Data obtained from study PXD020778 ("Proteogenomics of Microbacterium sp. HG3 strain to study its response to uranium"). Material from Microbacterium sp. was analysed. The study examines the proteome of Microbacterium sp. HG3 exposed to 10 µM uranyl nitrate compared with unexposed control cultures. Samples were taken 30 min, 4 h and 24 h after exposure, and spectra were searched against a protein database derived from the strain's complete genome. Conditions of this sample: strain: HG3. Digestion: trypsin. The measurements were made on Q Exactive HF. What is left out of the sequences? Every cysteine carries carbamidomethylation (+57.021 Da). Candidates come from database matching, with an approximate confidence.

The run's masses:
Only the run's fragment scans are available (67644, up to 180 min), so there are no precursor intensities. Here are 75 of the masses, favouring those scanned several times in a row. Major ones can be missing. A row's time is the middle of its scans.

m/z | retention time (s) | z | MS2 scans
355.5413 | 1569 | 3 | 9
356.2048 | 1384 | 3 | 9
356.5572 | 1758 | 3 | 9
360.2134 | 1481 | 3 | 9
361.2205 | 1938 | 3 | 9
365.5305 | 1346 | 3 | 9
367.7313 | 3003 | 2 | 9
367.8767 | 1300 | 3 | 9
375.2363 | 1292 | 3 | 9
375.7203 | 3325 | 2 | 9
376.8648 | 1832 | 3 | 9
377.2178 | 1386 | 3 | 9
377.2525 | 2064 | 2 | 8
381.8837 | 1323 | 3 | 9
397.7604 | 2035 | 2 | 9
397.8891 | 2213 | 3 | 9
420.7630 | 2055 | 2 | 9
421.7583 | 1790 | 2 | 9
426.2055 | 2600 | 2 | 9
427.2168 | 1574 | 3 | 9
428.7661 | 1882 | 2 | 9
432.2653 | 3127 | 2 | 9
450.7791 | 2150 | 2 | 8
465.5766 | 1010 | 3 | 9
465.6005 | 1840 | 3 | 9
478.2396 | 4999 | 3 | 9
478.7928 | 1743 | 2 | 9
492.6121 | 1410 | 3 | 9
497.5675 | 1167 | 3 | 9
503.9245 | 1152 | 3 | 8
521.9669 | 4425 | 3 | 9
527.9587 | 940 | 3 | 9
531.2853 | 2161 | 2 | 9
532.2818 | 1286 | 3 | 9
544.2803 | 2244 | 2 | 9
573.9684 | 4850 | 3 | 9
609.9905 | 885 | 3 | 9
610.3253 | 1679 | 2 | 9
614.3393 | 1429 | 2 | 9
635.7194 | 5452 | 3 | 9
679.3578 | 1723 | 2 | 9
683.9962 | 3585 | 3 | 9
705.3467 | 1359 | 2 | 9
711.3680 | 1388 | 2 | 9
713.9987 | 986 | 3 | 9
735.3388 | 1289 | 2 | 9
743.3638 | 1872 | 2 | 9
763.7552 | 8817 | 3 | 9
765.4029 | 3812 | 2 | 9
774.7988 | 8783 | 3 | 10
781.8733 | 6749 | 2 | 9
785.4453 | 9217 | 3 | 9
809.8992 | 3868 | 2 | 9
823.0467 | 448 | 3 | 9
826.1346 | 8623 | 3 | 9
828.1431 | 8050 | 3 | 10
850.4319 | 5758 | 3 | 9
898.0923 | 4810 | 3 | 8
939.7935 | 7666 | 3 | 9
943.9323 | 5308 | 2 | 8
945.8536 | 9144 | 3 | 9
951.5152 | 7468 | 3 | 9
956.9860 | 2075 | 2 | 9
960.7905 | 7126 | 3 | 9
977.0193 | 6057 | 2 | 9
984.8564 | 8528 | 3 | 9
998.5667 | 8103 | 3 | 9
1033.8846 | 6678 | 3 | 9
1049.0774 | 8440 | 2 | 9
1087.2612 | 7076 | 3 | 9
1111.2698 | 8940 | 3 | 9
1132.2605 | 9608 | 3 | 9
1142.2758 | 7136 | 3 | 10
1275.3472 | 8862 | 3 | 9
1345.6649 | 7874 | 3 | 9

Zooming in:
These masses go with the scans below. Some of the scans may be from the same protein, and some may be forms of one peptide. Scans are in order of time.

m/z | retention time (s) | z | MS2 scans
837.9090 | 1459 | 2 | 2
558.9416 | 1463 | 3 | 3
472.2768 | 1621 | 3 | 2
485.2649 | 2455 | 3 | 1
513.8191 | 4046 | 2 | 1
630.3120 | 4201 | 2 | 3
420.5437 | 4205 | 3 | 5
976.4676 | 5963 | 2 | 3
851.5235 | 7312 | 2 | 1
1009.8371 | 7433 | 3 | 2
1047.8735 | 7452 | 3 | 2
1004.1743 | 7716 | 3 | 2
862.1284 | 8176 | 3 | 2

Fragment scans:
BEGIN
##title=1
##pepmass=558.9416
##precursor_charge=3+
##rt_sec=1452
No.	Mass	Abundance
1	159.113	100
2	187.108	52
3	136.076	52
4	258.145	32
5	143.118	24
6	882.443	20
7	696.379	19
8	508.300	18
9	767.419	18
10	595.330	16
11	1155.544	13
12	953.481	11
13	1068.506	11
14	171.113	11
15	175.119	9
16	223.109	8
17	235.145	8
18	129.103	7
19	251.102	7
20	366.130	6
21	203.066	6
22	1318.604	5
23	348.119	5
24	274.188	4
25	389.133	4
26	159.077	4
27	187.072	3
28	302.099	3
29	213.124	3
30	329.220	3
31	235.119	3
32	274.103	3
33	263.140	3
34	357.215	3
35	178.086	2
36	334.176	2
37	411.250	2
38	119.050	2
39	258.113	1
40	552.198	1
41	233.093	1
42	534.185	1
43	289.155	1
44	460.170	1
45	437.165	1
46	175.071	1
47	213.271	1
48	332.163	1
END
Ions assigned: [(175.12, "y1"), (274.19, "y2"), (411.25, "y3"), (508.30, "y4"), (595.33, "y5"), (696.38, "y6"), (767.42, "y7"), (882.44, "y8"), (953.48, "y9"), (1068.51, "y10"), (1155.54, "y11"), (1318.60, "y12"), (187.11, "b2"), (258.15, "b3"), (357.22, "b4"), (159.11, "a2"), (329.22, "a4"), (143.12, "VA-CO internal"), (159.08, "DA-CO internal"), (171.11, "VA internal"), (175.07, "SD-CO internal"), (187.07, "DA internal"), (203.07, "SD internal"), (223.11, "YS-CO internal"), (233.09, "YS-H2O internal"), (235.12, "PH internal"), (235.15, "VY-CO internal"), (251.10, "YS internal"), (263.14, "VY internal"), (274.10, "SDA internal"), (302.10, "DAD internal"), (334.18, "AVY internal"), (348.12, "YSD-H2O internal"), (366.13, "YSD internal"), (389.13, "SDAD internal"), (437.17, "YSDA internal"), (136.08, "imm(Y)")]
Proposed peptide: SVAVYSDADATSPHVR (confident, 99%)

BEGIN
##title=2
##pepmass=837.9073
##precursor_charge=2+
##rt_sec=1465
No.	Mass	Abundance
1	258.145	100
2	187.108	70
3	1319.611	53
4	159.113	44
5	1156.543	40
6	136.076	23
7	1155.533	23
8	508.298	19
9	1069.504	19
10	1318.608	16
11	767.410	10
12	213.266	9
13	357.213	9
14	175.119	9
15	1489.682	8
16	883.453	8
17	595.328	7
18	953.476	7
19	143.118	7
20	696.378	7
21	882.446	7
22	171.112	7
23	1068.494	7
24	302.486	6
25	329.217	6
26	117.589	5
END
The same neutral mass as scan 1, in a different charge state and at about the same time. Shared peaks include scan 1's y5, y6, y7, y8, y9, y10, y11 and y12.
Ions assigned: [(175.12, "y1"), (508.30, "y4"), (595.33, "y5"), (696.38, "y6"), (767.41, "y7"), (882.45, "y8"), (953.48, "y9"), (1068.49, "y10"), (1155.53, "y11"), (1318.61, "y12"), (187.11, "b2"), (258.15, "b3"), (357.21, "b4"), (159.11, "a2"), (329.22, "a4"), (143.12, "VA-CO internal"), (171.11, "VA internal"), (136.08, "imm(Y)"), (883.45, "y8 13C")]
Proposed peptide: SVAVYSDADATSPHVR (confident, 99%)

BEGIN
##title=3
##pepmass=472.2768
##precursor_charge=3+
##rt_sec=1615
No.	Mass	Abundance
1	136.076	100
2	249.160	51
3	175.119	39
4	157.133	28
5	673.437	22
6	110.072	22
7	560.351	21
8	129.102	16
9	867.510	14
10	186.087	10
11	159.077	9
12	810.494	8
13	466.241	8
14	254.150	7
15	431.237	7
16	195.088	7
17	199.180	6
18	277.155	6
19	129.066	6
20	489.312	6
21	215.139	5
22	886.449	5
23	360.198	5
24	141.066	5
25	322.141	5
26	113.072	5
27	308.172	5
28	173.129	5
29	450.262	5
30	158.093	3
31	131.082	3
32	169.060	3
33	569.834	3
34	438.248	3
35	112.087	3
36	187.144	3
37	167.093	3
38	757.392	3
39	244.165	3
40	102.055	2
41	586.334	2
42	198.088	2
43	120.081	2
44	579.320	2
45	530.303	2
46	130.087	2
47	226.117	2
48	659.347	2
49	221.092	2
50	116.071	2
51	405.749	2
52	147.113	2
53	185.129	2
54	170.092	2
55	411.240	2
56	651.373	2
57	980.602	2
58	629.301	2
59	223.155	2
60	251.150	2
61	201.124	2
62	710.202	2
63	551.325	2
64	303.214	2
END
Ions assigned: [(175.12, "y1"), (303.21, "y2"), (489.31, "y4"), (560.35, "y5"), (673.44, "y6"), (810.49, "y7"), (405.75, "y7^2+"), (867.51, "y8"), (980.60, "y9"), (569.83, "y11^2+"), (651.37, "y12^2+"), (277.16, "b2"), (158.09, "y1-NH3"), (530.30, "b5-H2O"), (249.16, "a2"), (131.08, "GT-CO internal"), (141.07, "GT-H2O internal"), (157.13, "LA-CO internal"), (159.08, "GT internal"), (167.09, "GH-CO internal"), (185.13, "LA internal"), (187.14, "TL-CO internal"), (195.09, "GH internal"), (215.14, "TL internal"), (221.09, "YG internal"), (223.16, "HL-CO internal"), (251.15, "HL internal"), (308.17, "LGH internal"), (322.14, "YGT internal"), (110.07, "imm(H)"), (112.09, "imm(R-NH3)"), (136.08, "imm(Y)")]
Proposed peptide: LYGTLGHLASVKR (confident, 99%)
Probable second peptide in the scan: MRPTSLAEVAGQR [z=3] - y3 360.20, y4 431.24, y6 659.35, b8 886.45

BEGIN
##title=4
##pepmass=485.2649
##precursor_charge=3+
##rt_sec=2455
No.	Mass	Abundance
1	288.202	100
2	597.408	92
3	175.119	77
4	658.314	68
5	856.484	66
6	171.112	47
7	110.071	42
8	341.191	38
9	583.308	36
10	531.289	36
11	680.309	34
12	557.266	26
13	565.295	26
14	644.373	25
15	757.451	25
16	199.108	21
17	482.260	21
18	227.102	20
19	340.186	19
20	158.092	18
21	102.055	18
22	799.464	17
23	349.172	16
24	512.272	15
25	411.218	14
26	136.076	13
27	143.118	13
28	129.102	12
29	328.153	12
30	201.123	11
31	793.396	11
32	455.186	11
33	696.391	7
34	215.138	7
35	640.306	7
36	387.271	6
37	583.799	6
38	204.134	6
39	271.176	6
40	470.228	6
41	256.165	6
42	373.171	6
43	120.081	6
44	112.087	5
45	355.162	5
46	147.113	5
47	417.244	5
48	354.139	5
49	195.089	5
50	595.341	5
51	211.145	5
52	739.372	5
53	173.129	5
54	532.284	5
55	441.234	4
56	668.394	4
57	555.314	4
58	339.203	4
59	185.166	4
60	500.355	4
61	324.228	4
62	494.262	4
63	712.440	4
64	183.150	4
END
Ions assigned: [(175.12, "y1"), (288.20, "y2"), (417.24, "y3"), (531.29, "y4"), (644.37, "y5"), (757.45, "y6"), (349.17, "b6^2+"), (583.80, "b10^2+"), (158.09, "y1-NH3"), (271.18, "y2-NH3"), (680.31, "b6-NH3"), (793.40, "b7-NH3"), (102.06, "imm(E)"), (112.09, "imm(R-NH3)")]
Proposed peptide: DRRPGDILNEIR (probable, 90%)
Probable second peptide in the scan: TPELAAIVTSEHGK [z=3] - y1 147.11, b2 199.11, y2 204.13, b3 328.15, y3 341.19, b4 441.23, b5 512.27, y5 557.27, b6 583.31, y6 658.31, b7 696.39

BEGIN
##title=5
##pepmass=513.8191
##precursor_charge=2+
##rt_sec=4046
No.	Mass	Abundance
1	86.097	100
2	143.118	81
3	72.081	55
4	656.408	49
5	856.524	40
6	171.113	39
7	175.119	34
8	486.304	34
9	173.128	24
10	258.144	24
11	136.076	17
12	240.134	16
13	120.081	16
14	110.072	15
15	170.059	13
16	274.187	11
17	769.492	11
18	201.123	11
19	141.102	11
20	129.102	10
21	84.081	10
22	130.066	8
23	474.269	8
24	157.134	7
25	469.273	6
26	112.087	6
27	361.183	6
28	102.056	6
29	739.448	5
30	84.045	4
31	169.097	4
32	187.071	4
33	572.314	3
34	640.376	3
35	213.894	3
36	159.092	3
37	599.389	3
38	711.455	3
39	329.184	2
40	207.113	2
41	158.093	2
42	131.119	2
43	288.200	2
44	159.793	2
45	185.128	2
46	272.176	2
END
Ions assigned: [(175.12, "y1"), (288.20, "y2"), (486.30, "y4"), (599.39, "y5"), (656.41, "y6"), (769.49, "y7"), (856.52, "y8"), (171.11, "b2"), (258.14, "b3"), (158.09, "y1-NH3"), (469.27, "y4-NH3"), (240.13, "b3-H2O"), (143.12, "a2"), (173.13, "SL-CO internal"), (201.12, "SL internal"), (72.08, "imm(V)"), (86.10, "imm(L/I)"), (112.09, "imm(R-NH3)")]
Proposed peptide: AVSLGLPTLR (confident, 99%)

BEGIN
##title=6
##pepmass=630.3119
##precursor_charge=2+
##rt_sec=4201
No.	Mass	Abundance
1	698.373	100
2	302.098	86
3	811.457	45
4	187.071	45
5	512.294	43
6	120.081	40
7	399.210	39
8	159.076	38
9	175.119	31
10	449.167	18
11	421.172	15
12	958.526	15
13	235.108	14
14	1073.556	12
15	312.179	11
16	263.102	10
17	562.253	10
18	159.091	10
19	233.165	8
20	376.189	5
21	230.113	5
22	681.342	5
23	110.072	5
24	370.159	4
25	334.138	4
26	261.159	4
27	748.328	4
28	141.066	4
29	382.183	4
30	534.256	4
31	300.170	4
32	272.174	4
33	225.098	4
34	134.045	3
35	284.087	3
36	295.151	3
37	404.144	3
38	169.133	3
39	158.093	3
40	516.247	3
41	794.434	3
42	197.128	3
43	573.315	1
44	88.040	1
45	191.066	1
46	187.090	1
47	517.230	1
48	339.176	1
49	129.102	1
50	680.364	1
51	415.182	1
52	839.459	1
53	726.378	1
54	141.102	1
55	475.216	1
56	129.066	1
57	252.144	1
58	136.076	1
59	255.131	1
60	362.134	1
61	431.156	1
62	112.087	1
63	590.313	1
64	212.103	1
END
Ions assigned: [(175.12, "y1"), (312.18, "y2"), (399.21, "y3"), (512.29, "y4"), (698.37, "y5"), (811.46, "y6"), (958.53, "y7"), (1073.56, "y8"), (187.07, "b2"), (302.10, "b3"), (449.17, "b4"), (562.25, "b5"), (748.33, "b6"), (158.09, "y1-NH3"), (295.15, "y2-NH3"), (382.18, "y3-NH3"), (680.36, "y5-H2O"), (681.34, "y5-NH3"), (794.43, "y6-NH3"), (284.09, "b3-H2O"), (431.16, "b4-H2O"), (534.26, "b9-H2O^2+"), (88.04, "a1"), (159.08, "a2"), (421.17, "a4"), (225.10, "SH internal"), (233.17, "FL-CO internal"), (235.11, "DF-CO internal"), (261.16, "FL internal"), (263.10, "DF internal"), (272.17, "LW-CO internal"), (300.17, "LW internal"), (334.14, "ADF internal"), (376.19, "DFL internal"), (110.07, "imm(H)"), (112.09, "imm(R-NH3)"), (120.08, "imm(F)"), (159.09, "imm(W)")]
Proposed peptide: DADFLWISHR (confident, 99%)

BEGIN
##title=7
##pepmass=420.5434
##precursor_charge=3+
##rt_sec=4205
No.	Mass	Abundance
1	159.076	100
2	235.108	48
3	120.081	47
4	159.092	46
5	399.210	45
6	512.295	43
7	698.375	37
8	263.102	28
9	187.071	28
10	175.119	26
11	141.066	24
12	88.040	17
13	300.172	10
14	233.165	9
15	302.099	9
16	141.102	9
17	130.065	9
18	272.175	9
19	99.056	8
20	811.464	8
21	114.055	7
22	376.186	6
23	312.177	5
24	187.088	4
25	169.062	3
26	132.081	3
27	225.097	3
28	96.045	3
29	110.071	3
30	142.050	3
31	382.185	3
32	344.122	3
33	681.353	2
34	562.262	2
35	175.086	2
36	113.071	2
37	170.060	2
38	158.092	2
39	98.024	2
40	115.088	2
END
The same neutral mass as scan 6, in a different charge state and at about the same time. Shared peaks include that scan's b2, b3, y1, y2, y3, y4, y5 and y6.
Ions assigned: [(175.12, "y1"), (312.18, "y2"), (399.21, "y3"), (512.30, "y4"), (698.38, "y5"), (811.46, "y6"), (187.07, "b2"), (302.10, "b3"), (158.09, "y1-NH3"), (382.19, "y3-NH3"), (681.35, "y5-NH3"), (169.06, "b2-H2O"), (88.04, "a1"), (159.08, "a2"), (225.10, "SH internal"), (235.11, "DF-CO internal"), (263.10, "DF internal"), (272.18, "LW-CO internal"), (300.17, "LW internal"), (376.19, "DFL internal"), (562.26, "DFLW internal"), (110.07, "imm(H)"), (120.08, "imm(F)"), (159.09, "imm(W)")]
Proposed peptide: DADFLWISHR (confident, 99%)

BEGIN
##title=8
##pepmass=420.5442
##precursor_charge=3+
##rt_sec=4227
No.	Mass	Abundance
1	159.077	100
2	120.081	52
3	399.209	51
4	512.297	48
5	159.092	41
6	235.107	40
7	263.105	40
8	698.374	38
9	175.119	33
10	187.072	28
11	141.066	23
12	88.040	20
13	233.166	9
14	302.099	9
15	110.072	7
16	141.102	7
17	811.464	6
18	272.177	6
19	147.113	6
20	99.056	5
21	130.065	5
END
Same neutral mass as scan 6, at another charge and at about the same time. The peaks in common include that scan's b2, b3, y1, y3, y4, y5 and y6.
Ions assigned: [(175.12, "y1"), (399.21, "y3"), (512.30, "y4"), (698.37, "y5"), (811.46, "y6"), (187.07, "b2"), (302.10, "b3"), (88.04, "a1"), (159.08, "a2"), (235.11, "DF-CO internal"), (263.11, "DF internal"), (110.07, "imm(H)"), (120.08, "imm(F)"), (159.09, "imm(W)")]
Proposed peptide: DADFLWISHR (confident, 99%)

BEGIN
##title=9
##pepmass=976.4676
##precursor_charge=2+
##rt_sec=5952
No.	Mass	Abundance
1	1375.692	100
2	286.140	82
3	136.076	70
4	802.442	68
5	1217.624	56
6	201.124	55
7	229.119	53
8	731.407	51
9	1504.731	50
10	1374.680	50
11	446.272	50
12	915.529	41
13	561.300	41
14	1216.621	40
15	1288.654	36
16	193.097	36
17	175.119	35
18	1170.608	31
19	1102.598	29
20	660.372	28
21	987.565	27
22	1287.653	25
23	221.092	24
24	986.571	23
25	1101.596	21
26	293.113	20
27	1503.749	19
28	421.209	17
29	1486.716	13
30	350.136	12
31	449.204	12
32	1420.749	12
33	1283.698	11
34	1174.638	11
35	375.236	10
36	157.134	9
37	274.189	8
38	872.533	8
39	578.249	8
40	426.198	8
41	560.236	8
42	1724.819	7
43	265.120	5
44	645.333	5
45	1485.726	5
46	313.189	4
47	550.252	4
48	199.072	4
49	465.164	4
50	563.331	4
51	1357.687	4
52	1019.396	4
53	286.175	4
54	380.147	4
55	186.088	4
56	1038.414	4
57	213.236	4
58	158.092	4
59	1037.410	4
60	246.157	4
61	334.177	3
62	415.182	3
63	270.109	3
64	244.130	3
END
Ions assigned: [(175.12, "y1"), (274.19, "y2"), (375.24, "y3"), (446.27, "y4"), (561.30, "y5"), (660.37, "y6"), (731.41, "y7"), (802.44, "y8"), (915.53, "y9"), (986.57, "y10"), (1101.60, "y11"), (1216.62, "y12"), (1287.65, "y13"), (1374.68, "y14"), (1503.75, "y15"), (229.12, "b2"), (286.14, "b3"), (449.20, "b4"), (578.25, "b5"), (1037.41, "b10"), (158.09, "y1-NH3"), (1485.73, "y15-H2O"), (1486.72, "y15-NH3"), (560.24, "b5-H2O"), (1019.40, "b10-H2O"), (201.12, "a2"), (421.21, "a4"), (550.25, "a5"), (193.10, "GY-CO internal"), (221.09, "GY internal"), (265.12, "YE-CO internal"), (293.11, "YE internal"), (334.18, "LGY internal"), (350.14, "GYE internal"), (380.15, "YES internal"), (415.18, "DDAL internal"), (136.08, "imm(Y)"), (1038.41, "b10 13C"), (1102.60, "y11 13C"), (1217.62, "y12 13C"), (1288.65, "y13 13C")]
Proposed peptide: DLGYESADDALAAVDATVR (confident, 99%)

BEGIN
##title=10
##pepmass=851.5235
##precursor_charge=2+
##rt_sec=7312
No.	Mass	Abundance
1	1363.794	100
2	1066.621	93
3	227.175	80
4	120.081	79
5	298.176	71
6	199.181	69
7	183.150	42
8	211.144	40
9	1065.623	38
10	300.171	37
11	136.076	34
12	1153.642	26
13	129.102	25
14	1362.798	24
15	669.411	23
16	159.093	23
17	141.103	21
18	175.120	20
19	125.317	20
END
Ions assigned: [(175.12, "y1"), (669.41, "y7"), (1065.62, "y10"), (1362.80, "y13"), (227.18, "b2"), (199.18, "a2"), (298.18, "PLS internal"), (159.09, "imm(W)")]
Proposed peptide: LLLPLSPLWGAVAVPR (possible, 45%); alternatively LLLPISPLWGAVAVPR (possible, 45%)
The I/L forms fit the peaks equally well.

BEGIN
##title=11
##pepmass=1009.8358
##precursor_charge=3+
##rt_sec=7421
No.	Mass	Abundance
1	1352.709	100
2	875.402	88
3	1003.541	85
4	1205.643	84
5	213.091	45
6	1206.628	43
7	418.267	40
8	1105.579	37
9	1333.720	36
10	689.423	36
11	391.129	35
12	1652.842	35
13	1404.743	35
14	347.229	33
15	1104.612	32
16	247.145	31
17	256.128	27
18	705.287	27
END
Ions assigned: [(347.23, "y3"), (418.27, "y4"), (689.42, "y7"), (1003.54, "y10"), (1205.64, "y12"), (1352.71, "y13"), (391.13, "b3"), (705.29, "b7"), (875.40, "b9")]
Proposed peptide: M[+15.9949]NETAAAAVAGTATVADIFTTAQDTAVASLK as its M+1 isotope (likely, 65%); alternatively other (unlikely, 35%)

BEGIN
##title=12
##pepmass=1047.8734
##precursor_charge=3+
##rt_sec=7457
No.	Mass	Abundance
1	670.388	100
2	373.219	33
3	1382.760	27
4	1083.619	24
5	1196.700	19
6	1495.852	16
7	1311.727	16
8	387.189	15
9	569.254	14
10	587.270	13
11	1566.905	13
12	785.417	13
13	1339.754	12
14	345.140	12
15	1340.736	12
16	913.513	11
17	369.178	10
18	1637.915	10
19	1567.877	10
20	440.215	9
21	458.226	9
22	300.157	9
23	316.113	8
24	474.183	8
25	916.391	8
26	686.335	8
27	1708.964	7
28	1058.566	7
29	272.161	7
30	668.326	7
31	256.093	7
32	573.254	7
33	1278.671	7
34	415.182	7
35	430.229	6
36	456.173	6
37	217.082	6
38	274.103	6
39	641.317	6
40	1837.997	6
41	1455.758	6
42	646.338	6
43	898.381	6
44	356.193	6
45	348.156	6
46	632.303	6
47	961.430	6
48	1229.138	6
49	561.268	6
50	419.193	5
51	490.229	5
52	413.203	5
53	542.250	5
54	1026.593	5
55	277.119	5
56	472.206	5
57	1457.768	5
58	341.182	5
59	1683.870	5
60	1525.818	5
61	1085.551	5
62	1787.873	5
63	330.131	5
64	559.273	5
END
Ions assigned: [(373.22, "y3"), (670.39, "y6"), (785.42, "y7"), (913.51, "y8"), (1026.59, "y9"), (1083.62, "y10"), (1196.70, "y11"), (1311.73, "y12"), (1382.76, "y13"), (1495.85, "y14"), (1566.91, "y15"), (1637.92, "y16"), (1708.96, "y17"), (1838.00, "y18"), (272.16, "b3"), (387.19, "b4"), (458.23, "b5"), (587.27, "b6"), (686.34, "b7"), (916.39, "b9"), (356.19, "y3-NH3"), (369.18, "b4-H2O"), (440.22, "b5-H2O"), (569.25, "b6-H2O"), (668.33, "b7-H2O"), (898.38, "b9-H2O"), (430.23, "a5"), (559.27, "a6"), (217.08, "TD internal"), (256.09, "GTD-H2O internal"), (274.10, "GTD internal"), (277.12, "FE internal"), (300.16, "AEV internal"), (316.11, "DAE internal"), (330.13, "VDD internal"), (341.18, "KDP internal"), (345.14, "GTDA internal"), (348.16, "AFE internal"), (413.20, "DPTV internal"), (415.18, "DAEV internal"), (419.19, "AAFE internal")]
Proposed peptide: LGTDAEVDDVAAFEAAALADIGLKDPTVPTR (confident, 99%)

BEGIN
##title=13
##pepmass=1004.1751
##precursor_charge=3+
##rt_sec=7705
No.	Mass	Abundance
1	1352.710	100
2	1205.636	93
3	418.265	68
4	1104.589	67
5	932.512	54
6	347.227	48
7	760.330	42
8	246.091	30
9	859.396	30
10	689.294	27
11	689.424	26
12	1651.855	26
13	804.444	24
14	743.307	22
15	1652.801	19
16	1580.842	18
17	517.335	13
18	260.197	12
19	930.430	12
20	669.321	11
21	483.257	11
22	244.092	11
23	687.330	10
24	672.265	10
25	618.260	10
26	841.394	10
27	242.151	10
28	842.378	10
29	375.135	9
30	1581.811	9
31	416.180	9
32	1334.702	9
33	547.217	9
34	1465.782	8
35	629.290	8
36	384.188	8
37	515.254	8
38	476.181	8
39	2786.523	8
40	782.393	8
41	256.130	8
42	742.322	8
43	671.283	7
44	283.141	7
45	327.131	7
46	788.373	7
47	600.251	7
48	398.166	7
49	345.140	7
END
Ions assigned: [(260.20, "y2"), (347.23, "y3"), (418.27, "y4"), (517.34, "y5"), (689.42, "y7"), (804.44, "y8"), (932.51, "y9"), (1104.59, "y11"), (1205.64, "y12"), (1352.71, "y13"), (1465.78, "y14"), (1580.84, "y15"), (1651.86, "y16"), (246.09, "b2"), (375.14, "b3"), (476.18, "b4"), (547.22, "b5"), (618.26, "b6"), (689.29, "b7"), (760.33, "b8"), (859.40, "b9"), (930.43, "b10"), (1334.70, "y13-H2O"), (782.39, "y15-NH3^2+"), (600.25, "b6-H2O"), (671.28, "b7-H2O"), (672.27, "b7-NH3"), (742.32, "b8-H2O"), (743.31, "b8-NH3"), (841.39, "b9-H2O"), (842.38, "b9-NH3"), (242.15, "AAV internal"), (244.09, "NE internal"), (327.13, "NET-H2O internal"), (345.14, "NET internal"), (416.18, "NETA internal")]
Proposed peptide: MNETAAAAVAGTATVADIFTTAQDTAVASLK (confident, 99%)

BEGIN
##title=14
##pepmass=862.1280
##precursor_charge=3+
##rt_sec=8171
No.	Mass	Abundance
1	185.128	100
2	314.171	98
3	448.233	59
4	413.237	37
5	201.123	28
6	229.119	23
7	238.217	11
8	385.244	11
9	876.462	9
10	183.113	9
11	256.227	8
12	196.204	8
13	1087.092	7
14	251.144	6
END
Ions assigned: [(448.23, "y4"), (876.46, "y8"), (185.13, "b2"), (314.17, "b3"), (413.24, "b4"), (385.24, "a4"), (183.11, "TV-H2O internal"), (201.12, "TV internal"), (229.12, "EV internal")]
Proposed peptide: AIEVVDLLDDDALRGLTVLDAMAR (possible, 60%); alternatively other (possible, 40%)

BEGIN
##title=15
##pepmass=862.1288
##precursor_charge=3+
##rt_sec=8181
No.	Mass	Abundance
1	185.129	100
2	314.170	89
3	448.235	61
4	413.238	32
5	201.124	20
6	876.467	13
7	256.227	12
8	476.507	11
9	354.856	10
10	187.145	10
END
Ions assigned: [(448.24, "y4"), (876.47, "y8"), (185.13, "b2"), (314.17, "b3"), (413.24, "b4"), (201.12, "TV internal")]
Proposed peptide: AIEVVDLLDDDALRGLTVLDAMAR (possible, 60%); alternatively other (possible, 40%)

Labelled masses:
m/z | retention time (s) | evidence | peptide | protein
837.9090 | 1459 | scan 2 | SVAVYSDADATSPHVR | -
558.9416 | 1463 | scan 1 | SVAVYSDADATSPHVR | -
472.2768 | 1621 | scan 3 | LYGTLGHLASVKR | miaB
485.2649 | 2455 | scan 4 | DRRPGDILNEIR | miaB
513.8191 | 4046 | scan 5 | AVSLGLPTLR | miaB
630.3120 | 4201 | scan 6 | DADFLWISHR | -
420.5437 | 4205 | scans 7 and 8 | DADFLWISHR | -
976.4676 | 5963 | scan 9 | DLGYESADDALAAVDATVR | -
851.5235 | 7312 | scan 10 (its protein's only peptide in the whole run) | LLLPLSPLWGAVAVPR (I or L uncertain) | Integral membrane protein (A0AAJ5SHD5) (rests on one peptide)
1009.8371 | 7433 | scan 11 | M[+15.9949]NETAAAAVAGTATVADIFTTAQDTAVASLK as its M+1 isotope (uncertain) | -
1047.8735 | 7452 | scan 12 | LGTDAEVDDVAAFEAAALADIGLKDPTVPTR | -
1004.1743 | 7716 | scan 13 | MNETAAAAVAGTATVADIFTTAQDTAVASLK | -
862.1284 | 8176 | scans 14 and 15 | AIEVVDLLDDDALRGLTVLDAMAR (uncertain) | -

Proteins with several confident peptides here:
- Scans 3, 4 and 5: 3 peptides of tRNA-2-methylthio-N(6)-dimethylallyladenosine synthase (miaB, A0AAD3X4Y9, Microbacterium maritypicum). These scans cover residues 80-92, 196-207 and 503-512 of its 515 residues.